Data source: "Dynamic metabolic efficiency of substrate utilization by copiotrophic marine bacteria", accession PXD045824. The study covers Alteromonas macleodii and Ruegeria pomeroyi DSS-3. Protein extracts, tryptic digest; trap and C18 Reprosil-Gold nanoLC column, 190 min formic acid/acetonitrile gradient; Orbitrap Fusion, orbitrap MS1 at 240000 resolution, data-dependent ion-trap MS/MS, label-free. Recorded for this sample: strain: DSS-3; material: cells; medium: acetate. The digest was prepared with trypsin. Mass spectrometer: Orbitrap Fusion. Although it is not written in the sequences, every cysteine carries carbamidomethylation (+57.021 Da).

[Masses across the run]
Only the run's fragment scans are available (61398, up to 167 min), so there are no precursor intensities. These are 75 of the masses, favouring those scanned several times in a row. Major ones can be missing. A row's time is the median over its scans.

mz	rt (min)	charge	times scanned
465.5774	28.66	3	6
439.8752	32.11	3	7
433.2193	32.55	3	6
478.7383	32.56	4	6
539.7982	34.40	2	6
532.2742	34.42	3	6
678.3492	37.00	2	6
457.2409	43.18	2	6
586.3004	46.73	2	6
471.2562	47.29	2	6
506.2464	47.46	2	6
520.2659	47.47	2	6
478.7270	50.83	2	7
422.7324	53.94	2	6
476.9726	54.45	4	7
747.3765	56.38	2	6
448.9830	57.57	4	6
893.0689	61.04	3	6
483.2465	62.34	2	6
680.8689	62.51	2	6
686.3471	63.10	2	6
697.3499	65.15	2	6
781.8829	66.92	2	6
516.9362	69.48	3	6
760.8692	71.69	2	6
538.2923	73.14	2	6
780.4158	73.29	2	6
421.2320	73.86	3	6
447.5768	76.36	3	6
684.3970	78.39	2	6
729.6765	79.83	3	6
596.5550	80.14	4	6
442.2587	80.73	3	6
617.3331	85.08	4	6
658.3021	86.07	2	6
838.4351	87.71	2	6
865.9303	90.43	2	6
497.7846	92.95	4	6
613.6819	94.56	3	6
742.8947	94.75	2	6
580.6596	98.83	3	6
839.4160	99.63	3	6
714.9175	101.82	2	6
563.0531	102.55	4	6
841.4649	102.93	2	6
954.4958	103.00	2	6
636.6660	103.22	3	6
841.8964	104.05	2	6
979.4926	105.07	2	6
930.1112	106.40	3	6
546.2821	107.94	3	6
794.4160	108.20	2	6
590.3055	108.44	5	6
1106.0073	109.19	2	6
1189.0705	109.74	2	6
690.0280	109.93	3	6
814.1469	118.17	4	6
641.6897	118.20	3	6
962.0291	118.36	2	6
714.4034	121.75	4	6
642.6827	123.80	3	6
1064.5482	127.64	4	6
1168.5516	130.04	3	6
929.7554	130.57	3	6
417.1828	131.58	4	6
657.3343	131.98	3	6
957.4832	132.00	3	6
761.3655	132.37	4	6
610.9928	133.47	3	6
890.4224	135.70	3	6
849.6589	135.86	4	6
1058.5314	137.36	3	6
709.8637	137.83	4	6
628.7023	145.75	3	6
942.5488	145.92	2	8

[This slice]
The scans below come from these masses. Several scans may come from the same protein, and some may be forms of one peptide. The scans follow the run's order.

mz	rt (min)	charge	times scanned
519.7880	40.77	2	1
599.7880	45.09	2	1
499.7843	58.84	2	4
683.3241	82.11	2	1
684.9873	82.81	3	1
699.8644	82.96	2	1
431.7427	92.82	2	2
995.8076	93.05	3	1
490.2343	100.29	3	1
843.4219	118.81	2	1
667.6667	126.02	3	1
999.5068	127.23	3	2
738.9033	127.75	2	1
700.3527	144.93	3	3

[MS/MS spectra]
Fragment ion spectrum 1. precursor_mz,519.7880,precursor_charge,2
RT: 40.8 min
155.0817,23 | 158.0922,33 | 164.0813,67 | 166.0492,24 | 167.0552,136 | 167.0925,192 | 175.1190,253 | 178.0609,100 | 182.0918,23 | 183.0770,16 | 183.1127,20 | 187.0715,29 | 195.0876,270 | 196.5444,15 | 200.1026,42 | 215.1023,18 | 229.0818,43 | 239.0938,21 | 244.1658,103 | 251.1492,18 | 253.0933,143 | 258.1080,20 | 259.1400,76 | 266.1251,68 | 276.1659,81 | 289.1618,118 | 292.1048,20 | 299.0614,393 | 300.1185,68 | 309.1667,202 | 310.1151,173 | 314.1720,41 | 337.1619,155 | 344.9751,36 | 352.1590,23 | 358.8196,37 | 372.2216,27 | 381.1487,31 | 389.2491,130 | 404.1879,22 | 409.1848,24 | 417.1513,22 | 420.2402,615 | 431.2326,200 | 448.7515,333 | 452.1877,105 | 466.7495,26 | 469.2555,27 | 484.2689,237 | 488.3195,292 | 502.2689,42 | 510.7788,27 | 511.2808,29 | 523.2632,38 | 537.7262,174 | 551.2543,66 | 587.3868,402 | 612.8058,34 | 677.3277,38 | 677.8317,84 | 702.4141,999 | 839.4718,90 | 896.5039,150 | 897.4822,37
Fragment annotation: 175.1190 -> y(1) +R; 276.1659 -> y(2) +T; 389.2491 -> y(3) +L; 488.3195 -> y(4) +V; 587.3868 -> y(5) +V; 702.4141 -> y(6) +D; 839.4718 -> y(7) +H; 420.2402 -> y(7)^2; 448.7515 -> y(8)^2 +G; 484.2689 -> y(9)^2 +A; 200.1026 -> b(3) +AAG; 337.1619 -> b(4) +H; 452.1877 -> b(5) +D; 551.2543 -> b(6) +V; 158.0922 -> y(1)-17; 259.1400 -> y(2)-17; 372.2216 -> y(3)-17; 182.0918 -> b(3)-18; 309.1667 -> a(4); 523.2632 -> a(6); 510.7788 -> p-18^2; 167.0925 -> int GH-28; 195.0876 -> int GH; 215.1023 -> int DV; 253.0933 -> int HD; 266.1251 -> int AGH; 310.1151 -> int GHD; 314.1720 -> int DVV; 352.1590 -> int HDV; 381.1487 -> int AGHD; 409.1848 -> int GHDV; 511.2808 -> p-18^2 M+1
Peptide: AAGHDVVLTR
ID confidence: very strong
Alternatives: none
Protein: Thymidylate kinase (tmk, Q5LPV9)

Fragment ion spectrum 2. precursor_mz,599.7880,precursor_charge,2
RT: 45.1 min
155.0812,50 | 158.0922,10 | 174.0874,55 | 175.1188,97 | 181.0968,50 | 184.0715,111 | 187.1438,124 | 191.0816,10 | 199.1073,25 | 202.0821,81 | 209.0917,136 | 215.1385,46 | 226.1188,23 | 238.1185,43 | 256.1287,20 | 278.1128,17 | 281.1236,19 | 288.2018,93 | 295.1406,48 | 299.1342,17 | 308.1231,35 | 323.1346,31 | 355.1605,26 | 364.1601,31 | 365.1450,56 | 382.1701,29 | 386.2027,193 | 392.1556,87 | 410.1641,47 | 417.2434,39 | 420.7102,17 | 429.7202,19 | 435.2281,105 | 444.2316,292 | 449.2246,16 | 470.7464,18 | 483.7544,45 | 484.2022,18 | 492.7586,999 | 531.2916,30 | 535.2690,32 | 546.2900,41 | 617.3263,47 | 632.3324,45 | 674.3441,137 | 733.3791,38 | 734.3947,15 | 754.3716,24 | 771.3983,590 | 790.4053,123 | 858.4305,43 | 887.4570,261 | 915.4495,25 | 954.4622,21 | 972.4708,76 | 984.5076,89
Fragment annotation: 175.1188 -> y(1) +R; 288.2018 -> y(2) +I; 417.2434 -> y(3) +E; 546.2900 -> y(4) +E; 617.3263 -> y(5) +A; 674.3441 -> y(6) +G; 771.3983 -> y(7) +P; 386.2027 -> y(7)^2; 858.4305 -> y(8) +S; 429.7202 -> y(8)^2; 915.4495 -> y(9) +G; 972.4708 -> y(10) +G; 535.2690 -> y(11)^2 +P; 158.0922 -> y(1)-17; 754.3716 -> y(7)-17; 420.7102 -> y(8)-18^2; 449.2246 -> y(9)-18^2; 954.4622 -> y(10)-18; 209.0917 -> b(2)-18; 323.1346 -> b(4)-18; 410.1641 -> b(5)-18; 199.1073 -> a(2); 256.1287 -> a(3); 184.0715 -> int GGS-18; 202.0821 -> int GGS; 226.1188 -> int PGA; 299.1342 -> int PGGS; 355.1605 -> int PGAE; 484.2022 -> int PGAEE
Peptide: EPGGSPGAEEIR
ID confidence: very strong
Alternatives: none
Protein: Thymidylate kinase (tmk, Q5LPV9)
Likely also present: TLPPGTTSPTAR, 2+, precursor 599.82. Ions: 215.1385 -> b(2); 531.2916 -> y(5); 632.3324 -> y(6); 733.3791 -> y(7); 790.4053 -> y(8); 887.4570 -> y(9); 984.5076 -> y(10)

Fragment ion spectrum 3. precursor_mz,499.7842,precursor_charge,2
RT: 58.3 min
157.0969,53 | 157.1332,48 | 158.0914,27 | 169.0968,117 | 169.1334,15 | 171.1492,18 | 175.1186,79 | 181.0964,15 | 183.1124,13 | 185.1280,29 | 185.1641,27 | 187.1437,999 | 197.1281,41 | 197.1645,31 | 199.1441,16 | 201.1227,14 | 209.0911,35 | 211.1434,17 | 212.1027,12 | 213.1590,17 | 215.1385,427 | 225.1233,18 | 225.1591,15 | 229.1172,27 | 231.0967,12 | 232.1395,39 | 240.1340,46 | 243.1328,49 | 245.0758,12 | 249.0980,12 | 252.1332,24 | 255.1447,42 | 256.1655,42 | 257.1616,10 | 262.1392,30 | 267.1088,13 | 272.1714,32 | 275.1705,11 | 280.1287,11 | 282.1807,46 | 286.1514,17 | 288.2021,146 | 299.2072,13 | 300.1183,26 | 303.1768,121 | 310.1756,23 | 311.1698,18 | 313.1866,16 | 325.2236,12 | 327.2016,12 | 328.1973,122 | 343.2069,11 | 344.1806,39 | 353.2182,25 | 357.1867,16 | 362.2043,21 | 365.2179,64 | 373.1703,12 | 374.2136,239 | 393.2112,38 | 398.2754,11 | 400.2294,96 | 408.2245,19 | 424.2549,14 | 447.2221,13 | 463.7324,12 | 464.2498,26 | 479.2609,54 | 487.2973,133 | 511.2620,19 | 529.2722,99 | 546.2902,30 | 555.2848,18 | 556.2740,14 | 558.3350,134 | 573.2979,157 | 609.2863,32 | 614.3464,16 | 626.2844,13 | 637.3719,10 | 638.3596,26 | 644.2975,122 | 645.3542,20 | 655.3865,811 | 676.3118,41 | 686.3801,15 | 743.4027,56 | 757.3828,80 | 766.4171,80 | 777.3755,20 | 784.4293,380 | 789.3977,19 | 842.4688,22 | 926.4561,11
Fragment annotation: 175.1186 -> y(1) +R; 232.1395 -> y(2) +G; 303.1768 -> y(3) +A; 374.2136 -> y(4) +A; 487.2973 -> y(5) +L; 558.3350 -> y(6) +A; 655.3865 -> y(7) +P; 328.1973 -> y(7)^2; 784.4293 -> y(8) +E; 215.1385 -> b(2) +TI; 344.1806 -> b(3) +E; 158.0914 -> y(1)-17; 286.1514 -> y(3)-17; 357.1867 -> y(4)-17; 638.3596 -> y(7)-17; 766.4171 -> y(8)-18; 197.1281 -> b(2)-18; 187.1437 -> a(2); 157.1332 -> int AL-28; 169.0968 -> int PA; 185.1280 -> int AL; 225.1233 -> int IE-18; 243.1328 -> int IE; 282.1807 -> int PAL; 327.2016 -> int ALAA; 353.2182 -> int PALA; 424.2549 -> int PALAA
Peptide: TIEPALAAGR
ID confidence: very strong
Alternatives: none
Protein: Thymidylate kinase (tmk, Q5LPV9)
Likely also present: GVVGLPNGTGK, 2+, precursor 499.78. Ions: 157.0969 -> b(2); 256.1655 -> b(3); 313.1866 -> b(4); 362.2043 -> y(4); 573.2979 -> y(6); 686.3801 -> y(7); 743.4027 -> y(8); 842.4688 -> y(9)

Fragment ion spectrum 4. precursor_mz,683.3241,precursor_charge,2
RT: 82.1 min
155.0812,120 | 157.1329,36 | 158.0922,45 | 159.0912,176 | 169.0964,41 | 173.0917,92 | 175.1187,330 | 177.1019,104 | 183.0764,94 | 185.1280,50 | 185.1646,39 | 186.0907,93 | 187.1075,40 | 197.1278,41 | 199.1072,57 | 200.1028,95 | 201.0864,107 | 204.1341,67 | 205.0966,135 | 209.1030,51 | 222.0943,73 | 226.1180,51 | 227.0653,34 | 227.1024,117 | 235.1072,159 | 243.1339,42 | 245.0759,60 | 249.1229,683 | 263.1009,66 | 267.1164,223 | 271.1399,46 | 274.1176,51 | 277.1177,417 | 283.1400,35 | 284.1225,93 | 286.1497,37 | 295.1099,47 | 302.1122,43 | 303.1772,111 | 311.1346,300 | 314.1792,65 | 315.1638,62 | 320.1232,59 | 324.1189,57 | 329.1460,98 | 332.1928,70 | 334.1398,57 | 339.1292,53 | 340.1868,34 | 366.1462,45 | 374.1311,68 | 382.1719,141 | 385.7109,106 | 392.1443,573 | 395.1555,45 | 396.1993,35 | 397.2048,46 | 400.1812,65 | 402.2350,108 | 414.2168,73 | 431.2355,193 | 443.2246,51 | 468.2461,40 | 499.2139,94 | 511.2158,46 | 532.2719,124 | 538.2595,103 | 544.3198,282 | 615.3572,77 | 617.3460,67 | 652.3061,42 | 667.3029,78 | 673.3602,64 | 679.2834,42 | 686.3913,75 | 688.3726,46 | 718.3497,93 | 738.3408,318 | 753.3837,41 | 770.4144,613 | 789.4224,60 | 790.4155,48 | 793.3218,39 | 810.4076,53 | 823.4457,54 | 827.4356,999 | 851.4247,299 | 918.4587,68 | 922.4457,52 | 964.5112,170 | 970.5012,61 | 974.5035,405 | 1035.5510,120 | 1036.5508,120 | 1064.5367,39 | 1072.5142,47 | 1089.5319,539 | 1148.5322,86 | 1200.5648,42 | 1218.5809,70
Fragment annotation: 175.1187 -> y(1) +R; 303.1772 -> y(2) +Q; 431.2355 -> y(3) +Q; 544.3198 -> y(4) +L; 673.3602 -> y(5) +E; 770.4144 -> y(6) +P; 385.7109 -> y(6)^2; 827.4356 -> y(7) +G; 414.2168 -> y(7)^2; 974.5035 -> y(8) +F; 1089.5319 -> y(9) +D; 1218.5809 -> y(10) +E; 277.1177 -> b(2) +FE; 392.1443 -> b(3) +D; 158.0922 -> y(1)-17; 286.1497 -> y(2)-17; 753.3837 -> y(6)-17; 810.4076 -> y(7)-17; 1072.5142 -> y(9)-17; 1200.5648 -> y(10)-18; 374.1311 -> b(3)-18; 249.1229 -> a(2); 155.0812 -> int GP; 177.1019 -> int FG-28; 199.1072 -> int PE-28; 205.0966 -> int FG; 227.0653 -> int ED-18; 227.1024 -> int PE; 235.1072 -> int DF-28; 243.1339 -> int EL; 245.0759 -> int ED; 263.1009 -> int DF; 284.1225 -> int GPE; 320.1232 -> int DFG; 340.1868 -> int PEL; 397.2048 -> int GPEL; 468.2461 -> int PELQ
Peptide: FEDFGPELQQR
ID confidence: very strong
Alternatives: none
Protein: Thymidylate kinase (tmk, Q5LPV9)
Likely also present: EAQALIAEYAER, 2+, precursor 682.35. Ions: 201.0864 -> b(2); 329.1460 -> b(3); 400.1812 -> b(4); 538.2595 -> y(4); 667.3029 -> y(5); 738.3408 -> y(6); 851.4247 -> y(7); 964.5112 -> y(8); 1035.5510 -> y(9)

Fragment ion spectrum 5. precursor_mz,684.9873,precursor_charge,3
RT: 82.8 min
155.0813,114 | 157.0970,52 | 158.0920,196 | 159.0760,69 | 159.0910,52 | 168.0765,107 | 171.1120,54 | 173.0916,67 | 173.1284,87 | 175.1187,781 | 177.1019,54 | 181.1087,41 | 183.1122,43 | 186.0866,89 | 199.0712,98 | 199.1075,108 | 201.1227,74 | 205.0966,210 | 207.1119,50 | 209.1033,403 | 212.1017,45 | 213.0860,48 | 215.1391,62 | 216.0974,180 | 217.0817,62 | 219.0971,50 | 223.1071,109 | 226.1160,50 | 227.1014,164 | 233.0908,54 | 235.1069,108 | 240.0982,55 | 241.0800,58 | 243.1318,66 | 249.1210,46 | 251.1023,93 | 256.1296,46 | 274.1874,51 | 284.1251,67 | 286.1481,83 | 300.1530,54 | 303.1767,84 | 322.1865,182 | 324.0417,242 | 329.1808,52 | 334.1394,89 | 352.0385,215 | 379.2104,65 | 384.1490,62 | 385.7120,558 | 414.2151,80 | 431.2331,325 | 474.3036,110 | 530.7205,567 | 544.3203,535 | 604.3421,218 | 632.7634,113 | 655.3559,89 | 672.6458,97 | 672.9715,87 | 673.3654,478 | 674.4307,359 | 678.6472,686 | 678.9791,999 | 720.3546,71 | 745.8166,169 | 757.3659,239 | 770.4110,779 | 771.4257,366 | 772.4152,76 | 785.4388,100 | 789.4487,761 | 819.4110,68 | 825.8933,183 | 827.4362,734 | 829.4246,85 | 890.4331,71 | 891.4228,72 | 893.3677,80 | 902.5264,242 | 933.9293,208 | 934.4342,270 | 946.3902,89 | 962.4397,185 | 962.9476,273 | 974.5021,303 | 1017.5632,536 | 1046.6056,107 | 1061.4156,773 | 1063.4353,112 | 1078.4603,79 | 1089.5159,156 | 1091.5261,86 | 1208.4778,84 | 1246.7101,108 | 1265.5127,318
Fragment annotation: 175.1187 -> y(1) +R; 303.1767 -> y(2) +Q; 431.2331 -> y(3) +Q; 544.3203 -> y(4) +L; 673.3654 -> y(5) +E; 770.4110 -> y(6) +P; 385.7120 -> y(6)^2; 827.4362 -> y(7) +G; 414.2151 -> y(7)^2; 974.5021 -> y(8) +F; 1089.5159 -> y(9) +D; 825.8933 -> y(13)^2; 933.9293 -> y(15)^2 +SE; 962.4397 -> y(16)^2 +G; 186.0866 -> b(2) +QG; 286.1481 -> y(2)-17; 655.3559 -> y(5)-18; 168.0765 -> b(2)-18; 384.1490 -> b(4)-18; 946.3902 -> b(8)-17; 1061.4156 -> b(9)-17; 530.7205 -> b(9)-18^2; 1208.4778 -> b(10)-17; 1265.5127 -> b(11)-17; 632.7634 -> b(11)-18^2; 745.8166 -> b(13)-18^2; 158.0920 -> a(2); 678.6472 -> p-18^3; 678.9791 -> p-17^3; 155.0813 -> int GP; 177.1019 -> int FG-28; 199.0712 -> int SE-18; 199.1075 -> int PE-28; 205.0966 -> int FG; 215.1391 -> int EL-28; 217.0817 -> int SE; 227.1014 -> int PE; 243.1318 -> int EL; 284.1251 -> int GPE; 934.4342 -> y(15)^2 M+1; 962.9476 -> y(16)^2 M+1
Peptide: QGSEERFEDFGPELQQR selected as M+1
ID confidence: very strong
Alternatives: none
Protein: Thymidylate kinase (tmk, Q5LPV9)

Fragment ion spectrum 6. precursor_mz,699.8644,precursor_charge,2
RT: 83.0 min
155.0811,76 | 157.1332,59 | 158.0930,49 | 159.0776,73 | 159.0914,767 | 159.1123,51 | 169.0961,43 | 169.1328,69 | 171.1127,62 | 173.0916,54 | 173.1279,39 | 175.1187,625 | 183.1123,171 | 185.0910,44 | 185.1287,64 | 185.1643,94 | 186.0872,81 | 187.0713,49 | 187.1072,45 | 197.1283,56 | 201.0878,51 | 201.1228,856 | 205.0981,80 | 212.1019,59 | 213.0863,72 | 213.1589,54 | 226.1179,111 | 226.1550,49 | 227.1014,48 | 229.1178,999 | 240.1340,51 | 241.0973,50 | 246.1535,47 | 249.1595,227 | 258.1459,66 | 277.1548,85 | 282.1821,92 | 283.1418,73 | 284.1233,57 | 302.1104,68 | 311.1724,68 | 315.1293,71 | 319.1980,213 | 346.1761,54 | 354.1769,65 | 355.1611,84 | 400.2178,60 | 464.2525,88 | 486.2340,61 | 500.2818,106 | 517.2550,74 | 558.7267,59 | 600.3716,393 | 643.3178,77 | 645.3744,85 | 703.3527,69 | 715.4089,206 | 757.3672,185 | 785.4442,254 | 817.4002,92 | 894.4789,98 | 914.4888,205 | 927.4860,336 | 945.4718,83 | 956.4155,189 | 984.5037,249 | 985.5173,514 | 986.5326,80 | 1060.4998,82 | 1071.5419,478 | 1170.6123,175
Fragment annotation: 175.1187 -> y(1) +R; 715.4089 -> y(7); 927.4860 -> y(9) +PD; 464.2525 -> y(9)^2; 984.5037 -> y(10) +G; 1071.5419 -> y(11) +S; 1170.6123 -> y(12) +V; 229.1178 -> b(2) +VE; 158.0930 -> y(1)-17; 201.1228 -> a(2); 284.1233 -> int PDA; 315.1293 -> int DAGA
Peptide: VEVSGPDAGALLDR
ID confidence: strong
Alternatives: none
Protein: Aminomethyl transferase family protein (SPO1592, Q5LT22)
Likely also present: IDWAEGQPALTAK, 2+, precursor 700.36. Ions: 319.1980 -> y(3); 486.2340 -> b(4); 600.3716 -> y(6); 914.4888 -> y(9)

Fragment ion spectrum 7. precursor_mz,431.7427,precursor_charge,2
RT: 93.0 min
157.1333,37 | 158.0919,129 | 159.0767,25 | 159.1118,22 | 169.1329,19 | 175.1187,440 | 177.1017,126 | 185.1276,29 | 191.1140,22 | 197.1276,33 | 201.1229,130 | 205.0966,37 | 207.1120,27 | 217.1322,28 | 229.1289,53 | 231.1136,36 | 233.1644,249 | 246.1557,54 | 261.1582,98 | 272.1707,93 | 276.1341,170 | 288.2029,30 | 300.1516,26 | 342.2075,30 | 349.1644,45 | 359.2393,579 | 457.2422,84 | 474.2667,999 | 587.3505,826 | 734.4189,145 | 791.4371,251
Fragment annotation: 175.1187 -> y(1) +R; 246.1557 -> y(2) +A; 359.2393 -> y(3) +L; 474.2667 -> y(4) +D; 587.3505 -> y(5) +L; 734.4189 -> y(6) +F; 791.4371 -> y(7) +G; 276.1341 -> b(3) +AGF; 158.0919 -> y(1)-17; 229.1289 -> y(2)-17; 457.2422 -> y(4)-17; 157.1333 -> int LA-28; 177.1017 -> int GF-28; 185.1276 -> int LA; 205.0966 -> int GF; 233.1644 -> int FL-28; 261.1582 -> int FL
Peptide: AGFLDLAR
ID confidence: very strong
Alternatives: none
Protein: Thymidylate kinase (tmk, Q5LPV9)

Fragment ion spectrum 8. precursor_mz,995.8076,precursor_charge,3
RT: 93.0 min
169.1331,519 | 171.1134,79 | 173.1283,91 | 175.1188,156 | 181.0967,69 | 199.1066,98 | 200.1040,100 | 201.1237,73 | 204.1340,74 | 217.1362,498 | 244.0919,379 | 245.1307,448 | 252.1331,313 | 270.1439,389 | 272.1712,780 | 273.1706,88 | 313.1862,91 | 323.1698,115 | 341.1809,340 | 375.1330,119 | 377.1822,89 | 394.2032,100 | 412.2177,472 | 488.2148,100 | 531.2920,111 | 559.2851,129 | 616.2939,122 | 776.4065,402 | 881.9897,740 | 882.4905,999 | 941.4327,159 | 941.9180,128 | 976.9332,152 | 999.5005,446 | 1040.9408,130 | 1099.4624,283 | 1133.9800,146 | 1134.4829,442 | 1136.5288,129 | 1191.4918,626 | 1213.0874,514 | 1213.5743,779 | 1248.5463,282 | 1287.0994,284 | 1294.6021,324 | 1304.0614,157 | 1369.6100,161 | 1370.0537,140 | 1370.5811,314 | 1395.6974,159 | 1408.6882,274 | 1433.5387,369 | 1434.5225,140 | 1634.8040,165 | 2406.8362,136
Fragment annotation: 175.1188 -> y(1) +R; 776.4065 -> y(7); 1136.5288 -> y(11); 1294.6021 -> y(13) +SA; 1634.8040 -> y(17); 270.1439 -> b(3) +APT; 341.1809 -> b(4) +A; 412.2177 -> b(5) +A; 559.2851 -> b(6) +F; 252.1331 -> b(3)-18; 323.1698 -> b(4)-18; 394.2032 -> b(5)-18; 313.1862 -> a(4); 531.2920 -> a(6)
Peptide: APTAAFPTDDGPAHGGILSAGSTDGSQVVMR selected as M+2
ID confidence: strong
Alternatives: none
Protein: Peptidase S8/S53 domain-containing protein (SPO0745, Q5LVF7)

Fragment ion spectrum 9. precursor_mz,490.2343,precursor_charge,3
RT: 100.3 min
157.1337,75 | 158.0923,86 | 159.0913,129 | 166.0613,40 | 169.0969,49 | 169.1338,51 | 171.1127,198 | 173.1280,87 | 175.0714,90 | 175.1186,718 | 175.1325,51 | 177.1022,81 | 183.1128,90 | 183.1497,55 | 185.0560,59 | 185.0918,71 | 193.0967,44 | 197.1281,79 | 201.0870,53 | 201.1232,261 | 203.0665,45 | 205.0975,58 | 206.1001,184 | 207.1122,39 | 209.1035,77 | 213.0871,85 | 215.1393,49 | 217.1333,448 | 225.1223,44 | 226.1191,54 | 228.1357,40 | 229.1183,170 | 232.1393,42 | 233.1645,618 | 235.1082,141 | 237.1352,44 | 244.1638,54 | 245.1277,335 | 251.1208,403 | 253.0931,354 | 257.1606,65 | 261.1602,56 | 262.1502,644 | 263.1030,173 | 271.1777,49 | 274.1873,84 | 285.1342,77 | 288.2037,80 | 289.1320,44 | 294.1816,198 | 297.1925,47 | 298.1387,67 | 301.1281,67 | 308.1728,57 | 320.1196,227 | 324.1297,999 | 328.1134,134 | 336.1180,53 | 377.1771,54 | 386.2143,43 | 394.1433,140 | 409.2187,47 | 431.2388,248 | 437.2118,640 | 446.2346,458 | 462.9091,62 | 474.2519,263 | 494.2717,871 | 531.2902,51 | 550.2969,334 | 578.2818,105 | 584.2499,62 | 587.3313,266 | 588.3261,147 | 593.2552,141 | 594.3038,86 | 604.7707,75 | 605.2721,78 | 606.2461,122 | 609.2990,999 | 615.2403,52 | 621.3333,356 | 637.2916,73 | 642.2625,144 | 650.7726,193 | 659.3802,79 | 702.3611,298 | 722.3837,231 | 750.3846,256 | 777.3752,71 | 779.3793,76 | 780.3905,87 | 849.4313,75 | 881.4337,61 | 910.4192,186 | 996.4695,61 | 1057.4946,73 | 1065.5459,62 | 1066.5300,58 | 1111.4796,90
Fragment annotation: 294.1816 -> y(2) +FK; 431.2388 -> y(3) +H; 594.3038 -> y(4) +Y; 780.3905 -> y(5) +W; 881.4337 -> y(6) +T; 996.4695 -> y(7) +D; 1111.4796 -> y(8) +D; 604.7707 -> y(9)^2 +P; 261.1602 -> b(2) +FL; 233.1645 -> a(2); 159.0913 -> immonium W; 605.2721 -> y(9)^2 M+1
Peptide: FLPDDTWYHFK
ID confidence: strong
Alternatives: none
Protein: Peptidase S8/S53 domain-containing protein (SPO0745, Q5LVF7)

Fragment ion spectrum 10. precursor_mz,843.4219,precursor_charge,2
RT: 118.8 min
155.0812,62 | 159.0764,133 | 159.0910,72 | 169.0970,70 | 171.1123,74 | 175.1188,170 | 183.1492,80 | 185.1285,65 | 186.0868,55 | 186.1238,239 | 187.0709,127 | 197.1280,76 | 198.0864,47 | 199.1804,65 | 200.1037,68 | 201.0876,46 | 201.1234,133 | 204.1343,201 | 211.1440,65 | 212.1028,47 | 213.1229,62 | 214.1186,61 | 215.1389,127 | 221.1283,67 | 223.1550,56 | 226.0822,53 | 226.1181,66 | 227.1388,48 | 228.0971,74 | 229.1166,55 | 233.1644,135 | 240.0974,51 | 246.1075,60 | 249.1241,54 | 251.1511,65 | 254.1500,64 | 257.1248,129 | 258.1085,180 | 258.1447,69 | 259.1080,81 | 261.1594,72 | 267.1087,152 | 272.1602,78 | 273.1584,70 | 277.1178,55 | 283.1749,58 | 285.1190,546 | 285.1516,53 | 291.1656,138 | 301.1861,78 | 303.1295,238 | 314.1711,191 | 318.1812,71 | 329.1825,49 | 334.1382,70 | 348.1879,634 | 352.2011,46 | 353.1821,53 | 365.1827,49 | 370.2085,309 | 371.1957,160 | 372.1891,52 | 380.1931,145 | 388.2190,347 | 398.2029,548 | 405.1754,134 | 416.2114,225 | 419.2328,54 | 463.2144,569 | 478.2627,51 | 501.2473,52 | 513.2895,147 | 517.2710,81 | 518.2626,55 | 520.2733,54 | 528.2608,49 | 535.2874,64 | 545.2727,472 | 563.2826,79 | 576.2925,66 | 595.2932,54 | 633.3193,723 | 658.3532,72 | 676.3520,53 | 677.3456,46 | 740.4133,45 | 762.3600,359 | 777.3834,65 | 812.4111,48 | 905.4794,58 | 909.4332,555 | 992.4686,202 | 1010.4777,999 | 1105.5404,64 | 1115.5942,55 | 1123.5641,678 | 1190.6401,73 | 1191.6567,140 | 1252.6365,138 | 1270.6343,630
Fragment annotation: 204.1343 -> y(2) +GK; 291.1656 -> y(3) +S; 348.1879 -> y(4) +G; 463.2144 -> y(5) +D; 576.2925 -> y(6) +I; 633.3193 -> y(7) +G; 762.3600 -> y(8) +E; 909.4332 -> y(9) +F; 1010.4777 -> y(10) +T; 1123.5641 -> y(11) +L; 1270.6343 -> y(12) +F; 246.1075 -> b(3) +SGT; 303.1295 -> b(4) +G; 416.2114 -> b(5) +L; 563.2826 -> b(6) +F; 186.1238 -> y(2)-18; 273.1584 -> y(3)-18; 992.4686 -> y(10)-18; 1105.5404 -> y(11)-18; 228.0971 -> b(3)-18; 285.1190 -> b(4)-18; 398.2029 -> b(5)-18; 545.2727 -> b(6)-18; 658.3532 -> b(7)-18; 388.2190 -> a(5); 535.2874 -> a(6); 159.0764 -> int GT; 171.1123 -> int GL; 187.0709 -> int EG; 197.1280 -> int LT-18; 201.1234 -> int ID-28; 215.1389 -> int LT; 221.1283 -> int TF-28; 229.1166 -> int ID; 233.1644 -> int LF-28; 249.1241 -> int TF; 254.1500 -> int TGL-18; 259.1080 -> int FE-18; 261.1594 -> int LF; 272.1602 -> int TGL; 277.1178 -> int FE; 318.1812 -> int GLF; 329.1825 -> int GTGL; 334.1382 -> int FEG
Peptide: SGTGLFLTFEGIDGSGK
ID confidence: very strong
Alternatives: none
Protein: Thymidylate kinase (tmk, Q5LPV9)

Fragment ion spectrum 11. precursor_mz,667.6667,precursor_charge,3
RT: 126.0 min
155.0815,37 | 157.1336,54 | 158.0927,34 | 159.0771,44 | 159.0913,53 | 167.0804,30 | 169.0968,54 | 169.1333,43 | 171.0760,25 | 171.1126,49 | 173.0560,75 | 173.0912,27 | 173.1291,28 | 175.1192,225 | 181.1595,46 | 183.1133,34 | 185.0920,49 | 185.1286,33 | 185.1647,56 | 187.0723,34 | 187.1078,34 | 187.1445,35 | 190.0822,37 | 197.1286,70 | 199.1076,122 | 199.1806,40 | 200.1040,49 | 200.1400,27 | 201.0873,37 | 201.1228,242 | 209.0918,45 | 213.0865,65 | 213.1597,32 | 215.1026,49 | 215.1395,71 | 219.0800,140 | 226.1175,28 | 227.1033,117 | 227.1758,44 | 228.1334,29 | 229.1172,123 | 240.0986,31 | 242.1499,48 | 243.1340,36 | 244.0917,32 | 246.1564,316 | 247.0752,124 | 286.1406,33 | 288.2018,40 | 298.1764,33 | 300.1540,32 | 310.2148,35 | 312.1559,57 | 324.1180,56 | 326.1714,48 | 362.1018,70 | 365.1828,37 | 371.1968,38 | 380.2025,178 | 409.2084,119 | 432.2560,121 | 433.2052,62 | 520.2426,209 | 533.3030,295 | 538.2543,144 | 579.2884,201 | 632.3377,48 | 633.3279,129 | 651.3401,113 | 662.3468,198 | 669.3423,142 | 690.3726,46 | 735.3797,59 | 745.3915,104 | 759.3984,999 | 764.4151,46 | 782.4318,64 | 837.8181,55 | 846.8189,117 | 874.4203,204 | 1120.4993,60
Fragment annotation: 175.1192 -> y(1) +R; 432.2560 -> y(4) +GLS; 533.3030 -> y(5) +T; 662.3468 -> y(6) +E; 759.3984 -> y(7) +P; 380.2025 -> y(7)^2; 874.4203 -> y(8) +D; 1120.4993 -> y(10) +DM; 227.1033 -> b(2) +EP; 669.3423 -> b(6); 782.4318 -> b(7) +L; 158.0927 -> y(1)-17; 371.1968 -> y(7)-18^2; 209.0918 -> b(2)-18; 324.1180 -> b(3)-18; 538.2543 -> b(5)-18; 651.3401 -> b(6)-18; 764.4151 -> b(7)-18; 199.1076 -> a(2); 159.0771 -> int TG; 171.1126 -> int GL; 173.1291 -> int LS-28; 183.1133 -> int LS-18; 185.0920 -> int PD-28; 185.1647 -> int LV-28; 187.1078 -> int VD-28; 187.1445 -> int LT-28; 197.1286 -> int LT-18; 199.1806 -> int LL-28; 201.1228 -> int LS; 213.0865 -> int PD; 213.1597 -> int LV; 215.1026 -> int VD; 215.1395 -> int LT; 219.0800 -> int DM-28; 227.1758 -> int LL; 229.1172 -> int DL; 247.0752 -> int DM; 326.1714 -> int PDL; 362.1018 -> int DMD
Peptide: EPDLTLLVDMDPETGLSR
ID confidence: very strong
Alternatives: none
Protein: Thymidylate kinase (tmk, Q5LPV9)

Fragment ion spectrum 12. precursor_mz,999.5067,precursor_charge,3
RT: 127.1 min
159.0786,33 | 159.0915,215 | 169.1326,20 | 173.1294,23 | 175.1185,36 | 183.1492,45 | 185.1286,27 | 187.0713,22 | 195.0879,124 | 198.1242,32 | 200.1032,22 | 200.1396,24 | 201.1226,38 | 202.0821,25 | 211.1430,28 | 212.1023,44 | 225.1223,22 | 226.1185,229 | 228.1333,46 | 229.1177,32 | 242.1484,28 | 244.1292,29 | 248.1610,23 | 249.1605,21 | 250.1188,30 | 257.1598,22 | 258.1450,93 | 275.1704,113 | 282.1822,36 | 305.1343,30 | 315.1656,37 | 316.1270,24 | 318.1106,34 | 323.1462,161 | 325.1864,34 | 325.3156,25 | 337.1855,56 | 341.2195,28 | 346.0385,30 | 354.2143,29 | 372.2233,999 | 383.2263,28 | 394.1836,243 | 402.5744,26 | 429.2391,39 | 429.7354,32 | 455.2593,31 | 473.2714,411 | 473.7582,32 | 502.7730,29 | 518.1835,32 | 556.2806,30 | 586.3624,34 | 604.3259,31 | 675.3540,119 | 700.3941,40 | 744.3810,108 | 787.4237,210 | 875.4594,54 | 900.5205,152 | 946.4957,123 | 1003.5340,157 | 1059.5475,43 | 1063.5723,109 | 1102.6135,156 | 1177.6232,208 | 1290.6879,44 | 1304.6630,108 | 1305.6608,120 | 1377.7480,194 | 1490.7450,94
Fragment annotation: no ion series assigned
Peptide: unidentified

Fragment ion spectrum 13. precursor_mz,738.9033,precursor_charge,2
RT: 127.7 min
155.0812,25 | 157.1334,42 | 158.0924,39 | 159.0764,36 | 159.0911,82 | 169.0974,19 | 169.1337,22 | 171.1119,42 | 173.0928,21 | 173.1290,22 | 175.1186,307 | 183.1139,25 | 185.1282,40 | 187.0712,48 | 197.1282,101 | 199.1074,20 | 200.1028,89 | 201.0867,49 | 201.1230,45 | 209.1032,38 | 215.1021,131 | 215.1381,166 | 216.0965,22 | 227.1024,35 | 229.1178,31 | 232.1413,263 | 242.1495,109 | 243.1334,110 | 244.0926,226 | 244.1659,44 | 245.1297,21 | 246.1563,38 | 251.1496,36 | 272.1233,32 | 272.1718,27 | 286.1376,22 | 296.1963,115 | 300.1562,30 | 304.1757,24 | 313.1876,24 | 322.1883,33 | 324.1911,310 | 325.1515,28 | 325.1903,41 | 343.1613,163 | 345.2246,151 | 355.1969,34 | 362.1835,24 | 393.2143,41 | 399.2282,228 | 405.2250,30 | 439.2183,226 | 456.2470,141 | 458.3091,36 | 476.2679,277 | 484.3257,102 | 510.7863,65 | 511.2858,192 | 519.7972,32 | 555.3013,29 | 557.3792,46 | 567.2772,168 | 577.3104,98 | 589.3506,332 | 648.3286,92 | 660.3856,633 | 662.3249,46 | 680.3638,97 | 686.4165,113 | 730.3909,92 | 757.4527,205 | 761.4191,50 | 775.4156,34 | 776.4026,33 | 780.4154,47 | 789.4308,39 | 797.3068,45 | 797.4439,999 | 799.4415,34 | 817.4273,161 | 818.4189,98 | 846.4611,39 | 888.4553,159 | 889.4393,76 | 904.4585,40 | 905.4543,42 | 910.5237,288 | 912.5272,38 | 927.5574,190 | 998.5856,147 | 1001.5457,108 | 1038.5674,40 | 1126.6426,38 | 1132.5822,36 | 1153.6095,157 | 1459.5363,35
Fragment annotation: 175.1186 -> y(1) +R; 232.1413 -> y(2) +G; 345.2246 -> y(3) +I; 476.2679 -> y(4) +M; 589.3506 -> y(5) +L; 660.3856 -> y(6) +A; 797.4439 -> y(7) +H; 399.2282 -> y(7)^2; 910.5237 -> y(8) +L; 519.7972 -> y(9)^2 +Q; 1153.6095 -> y(10) +D; 577.3104 -> y(10)^2; 324.1911 -> b(3) +[Gln->pyro-Glu]-QLV; 439.2183 -> b(4) +D; 567.2772 -> b(5) +Q; 680.3638 -> b(6) +L; 817.4273 -> b(7) +H; 888.4553 -> b(8) +A; 1001.5457 -> b(9) +L; 1132.5822 -> b(10) +M; 158.0924 -> y(1)-17; 780.4154 -> y(7)-17; 511.2858 -> y(9)-17^2; 197.1282 -> a(2); 296.1963 -> a(3); 730.3909 -> p-17^2; 157.1334 -> int AL-28; 171.1119 -> int IG; 185.1282 -> int AL; 209.1032 -> int HA; 215.1021 -> int VD; 216.0965 -> int DQ-28; 242.1495 -> int QL; 244.0926 -> int DQ; 245.1297 -> int LM; 251.1496 -> int LH; 322.1883 -> int LHA; 343.1613 -> int VDQ; 456.2470 -> int LVDQ
Peptide: [Gln->pyro-Glu]-QLVDQLHALMIGR
ID confidence: very strong
Alternatives: none
Protein: Thymidylate kinase (tmk, Q5LPV9)
Likely also present: LEPGHLEQLAQAGIAEVIVAR, 3+, precursor 738.75. Ions: 243.1334 -> b(2); 246.1563 -> y(2); 458.3091 -> y(4); 557.3792 -> y(5); 686.4165 -> y(6); 757.4527 -> y(7); 927.5574 -> y(9)

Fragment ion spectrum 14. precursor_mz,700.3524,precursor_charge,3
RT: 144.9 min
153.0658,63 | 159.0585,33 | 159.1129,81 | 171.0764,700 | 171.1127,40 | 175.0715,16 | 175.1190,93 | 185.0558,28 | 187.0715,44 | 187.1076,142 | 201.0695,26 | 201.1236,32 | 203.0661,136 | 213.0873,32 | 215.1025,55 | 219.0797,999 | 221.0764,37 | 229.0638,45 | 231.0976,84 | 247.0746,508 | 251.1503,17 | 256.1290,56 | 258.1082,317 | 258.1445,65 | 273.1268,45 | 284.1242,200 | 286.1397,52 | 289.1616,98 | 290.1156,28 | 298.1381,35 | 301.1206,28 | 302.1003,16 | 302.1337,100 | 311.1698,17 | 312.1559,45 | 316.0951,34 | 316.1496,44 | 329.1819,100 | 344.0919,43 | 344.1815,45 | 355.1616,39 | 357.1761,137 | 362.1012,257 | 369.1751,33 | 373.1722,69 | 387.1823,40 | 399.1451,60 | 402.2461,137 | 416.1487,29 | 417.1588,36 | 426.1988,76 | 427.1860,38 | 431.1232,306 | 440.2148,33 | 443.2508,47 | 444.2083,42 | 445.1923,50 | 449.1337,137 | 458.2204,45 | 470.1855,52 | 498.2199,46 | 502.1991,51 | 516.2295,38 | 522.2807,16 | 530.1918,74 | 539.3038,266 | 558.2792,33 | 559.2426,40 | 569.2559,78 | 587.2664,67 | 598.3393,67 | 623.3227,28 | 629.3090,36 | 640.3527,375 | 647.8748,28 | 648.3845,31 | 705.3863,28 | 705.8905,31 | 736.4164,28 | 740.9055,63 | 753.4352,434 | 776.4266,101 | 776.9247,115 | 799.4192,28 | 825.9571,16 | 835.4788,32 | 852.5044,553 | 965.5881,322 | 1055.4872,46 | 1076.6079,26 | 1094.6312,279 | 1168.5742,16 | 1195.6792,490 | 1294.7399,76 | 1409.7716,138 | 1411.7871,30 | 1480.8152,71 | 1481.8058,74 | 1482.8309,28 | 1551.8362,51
Fragment annotation: 175.1190 -> y(1) +R; 289.1616 -> y(2) +N; 402.2461 -> y(3) +L; 539.3038 -> y(4) +H; 640.3527 -> y(5) +T; 753.4352 -> y(6) +L; 852.5044 -> y(7) +V; 965.5881 -> y(8) +I; 1094.6312 -> y(9) +E; 1195.6792 -> y(10) +T; 598.3393 -> y(10)^2; 1294.7399 -> y(11) +V; 647.8748 -> y(11)^2; 1409.7716 -> y(12) +D; 705.3863 -> y(12)^2; 1480.8152 -> y(13) +A; 740.9055 -> y(13)^2; 1551.8362 -> y(14) +A; 776.4266 -> y(14)^2; 825.9571 -> y(15)^2 +V; 247.0746 -> b(2) +DM; 362.1012 -> b(3) +D; 449.1337 -> b(4) +S; 522.2807 -> y(4)-17; 623.3227 -> y(5)-17; 736.4164 -> y(6)-17; 835.4788 -> y(7)-17; 229.0638 -> b(2)-18; 344.0919 -> b(3)-18; 431.1232 -> b(4)-18; 530.1918 -> b(5)-18; 219.0797 -> a(2); 159.1129 -> int SV-28; 171.1127 -> int VA; 175.0715 -> int DS-28; 185.0558 -> int DS-18; 187.0715 -> int AD; 187.1076 -> int SV; 201.1236 -> int VT; 203.0661 -> int DS; 213.0873 -> int TE-18; 215.1025 -> int DV; 231.0976 -> int TE; 251.1503 -> int HL; 258.1082 -> int AAD; 258.1445 -> int SVA; 284.1242 -> int DSV-18; 286.1397 -> int ADV; 298.1381 -> int DVT-18; 302.1337 -> int DSV; 316.1496 -> int DVT; 329.1819 -> int SVAA; 344.1815 -> int TEI; 357.1761 -> int VAAD; 373.1722 -> int DSVA; 443.2508 -> int VTEI; 445.1923 -> int DVTE; 705.8905 -> y(12)^2 M+1; 776.9247 -> y(14)^2 M+1; 1481.8058 -> y(13) M+1
Peptide: DMDSVAADVTEIVLTHLNR
ID confidence: very strong
Alternatives: none
Protein: Thymidylate kinase (tmk, Q5LPV9)

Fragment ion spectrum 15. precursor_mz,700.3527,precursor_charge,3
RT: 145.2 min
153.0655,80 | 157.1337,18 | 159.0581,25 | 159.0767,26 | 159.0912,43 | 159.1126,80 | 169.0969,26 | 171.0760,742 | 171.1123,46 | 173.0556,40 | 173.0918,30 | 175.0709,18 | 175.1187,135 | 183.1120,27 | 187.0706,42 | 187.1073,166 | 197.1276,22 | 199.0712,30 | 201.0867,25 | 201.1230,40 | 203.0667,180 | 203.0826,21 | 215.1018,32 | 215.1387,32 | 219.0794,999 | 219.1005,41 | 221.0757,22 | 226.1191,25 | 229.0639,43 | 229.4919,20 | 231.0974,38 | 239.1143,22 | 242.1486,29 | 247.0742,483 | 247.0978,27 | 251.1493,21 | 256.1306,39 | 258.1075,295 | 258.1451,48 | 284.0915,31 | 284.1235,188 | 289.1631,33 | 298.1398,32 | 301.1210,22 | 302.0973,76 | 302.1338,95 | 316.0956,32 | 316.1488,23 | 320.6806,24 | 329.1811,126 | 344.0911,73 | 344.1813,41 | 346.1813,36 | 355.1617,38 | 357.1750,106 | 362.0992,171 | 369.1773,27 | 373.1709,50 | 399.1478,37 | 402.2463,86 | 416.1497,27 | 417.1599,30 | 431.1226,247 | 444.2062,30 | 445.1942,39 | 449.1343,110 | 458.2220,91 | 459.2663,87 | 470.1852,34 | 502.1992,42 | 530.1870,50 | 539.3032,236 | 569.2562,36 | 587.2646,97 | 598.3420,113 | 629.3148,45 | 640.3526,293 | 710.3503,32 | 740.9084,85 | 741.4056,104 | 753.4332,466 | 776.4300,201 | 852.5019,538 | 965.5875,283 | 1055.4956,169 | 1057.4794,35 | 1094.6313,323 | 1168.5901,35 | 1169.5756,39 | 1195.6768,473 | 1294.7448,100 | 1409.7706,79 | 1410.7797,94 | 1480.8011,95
The same precursor as scan 14 and at about the same time. Recurring here: scan 14's y(9), y(10), y(10)^2, y(11), y(12), y(13), y(13)^2 and y(14)^2.
Fragment annotation: 175.1187 -> y(1) +R; 289.1631 -> y(2) +N; 402.2463 -> y(3) +L; 539.3032 -> y(4) +H; 640.3526 -> y(5) +T; 320.6806 -> y(5)^2; 753.4332 -> y(6) +L; 852.5019 -> y(7) +V; 965.5875 -> y(8) +I; 1094.6313 -> y(9) +E; 1195.6768 -> y(10) +T; 598.3420 -> y(10)^2; 1294.7448 -> y(11) +V; 1409.7706 -> y(12) +D; 1480.8011 -> y(13) +A; 740.9084 -> y(13)^2; 776.4300 -> y(14)^2 +A; 247.0742 -> b(2) +DM; 362.0992 -> b(3) +D; 449.1343 -> b(4) +S; 229.0639 -> b(2)-18; 344.0911 -> b(3)-18; 431.1226 -> b(4)-18; 530.1870 -> b(5)-18; 219.0794 -> a(2); 159.0767 -> int AD-28; 159.1126 -> int SV-28; 169.0969 -> int SV-18; 171.1123 -> int VA; 175.0709 -> int DS-28; 183.1120 -> int VT-18; 187.0706 -> int AD; 187.1073 -> int SV; 197.1276 -> int LT-18; 201.1230 -> int VT; 203.0667 -> int DS; 215.1018 -> int DV; 215.1387 -> int LT; 231.0974 -> int TE; 239.1143 -> int TH; 242.1486 -> int VAA; 251.1493 -> int HL; 258.1075 -> int AAD; 258.1451 -> int SVA; 284.1235 -> int DSV-18; 298.1398 -> int DVT-18; 302.1338 -> int DSV; 316.1488 -> int DVT; 329.1811 -> int SVAA; 344.1813 -> int TEI; 357.1750 -> int VAAD; 373.1709 -> int DSVA; 445.1942 -> int DVTE; 741.4056 -> y(13)^2 M+1; 1410.7797 -> y(12) M+1
Peptide: DMDSVAADVTEIVLTHLNR
ID confidence: very strong
Alternatives: none
Protein: Thymidylate kinase (tmk, Q5LPV9)
Likely also present: DGEAASFGGHIGYNFDLGNR, 3+, precursor 699.65. Ions: 173.0556 -> b(2); 302.0973 -> b(3); 346.1813 -> y(3); 459.2663 -> y(4); 1055.4956 -> y(9)

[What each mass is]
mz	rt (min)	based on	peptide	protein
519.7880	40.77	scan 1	AAGHDVVLTR	tmk
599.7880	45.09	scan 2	EPGGSPGAEEIR	tmk
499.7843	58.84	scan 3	TIEPALAAGR	tmk
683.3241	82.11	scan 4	FEDFGPELQQR	tmk
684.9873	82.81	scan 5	QGSEERFEDFGPELQQR selected as M+1	tmk
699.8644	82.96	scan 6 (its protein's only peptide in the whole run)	VEVSGPDAGALLDR	Aminomethyl transferase family protein (Q5LT22) (rests on one peptide)
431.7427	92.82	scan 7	AGFLDLAR	tmk
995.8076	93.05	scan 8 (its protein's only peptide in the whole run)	APTAAFPTDDGPAHGGILSAGSTDGSQVVMR selected as M+2	Peptidase S8/S53 domain-containing protein (Q5LVF7) (rests on one peptide)
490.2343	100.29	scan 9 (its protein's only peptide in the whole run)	FLPDDTWYHFK	Peptidase S8/S53 domain-containing protein (Q5LVF7) (rests on one peptide)
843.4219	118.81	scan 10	SGTGLFLTFEGIDGSGK	tmk
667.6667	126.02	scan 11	EPDLTLLVDMDPETGLSR	tmk
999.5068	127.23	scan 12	unlabelled	-
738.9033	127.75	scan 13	[Gln->pyro-Glu]-QLVDQLHALMIGR	tmk
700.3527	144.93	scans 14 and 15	DMDSVAADVTEIVLTHLNR	tmk

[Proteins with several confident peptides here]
- Scans 1, 2, 3, 4, 5, 7, 10, 11, 13, 14 and 15: 10 peptides of Thymidylate kinase (tmk, Q5LPV9). These scans cover residues 2-18, 31-52, 83-92, 116-146, 151-167, 170-177 and 191-209 of its 211 residues.
- Scans 8 and 9: 2 peptides of Peptidase S8/S53 domain-containing protein (SPO0745, Q5LVF7). These scans cover residues 73-83 and 628-658 of its 738 residues.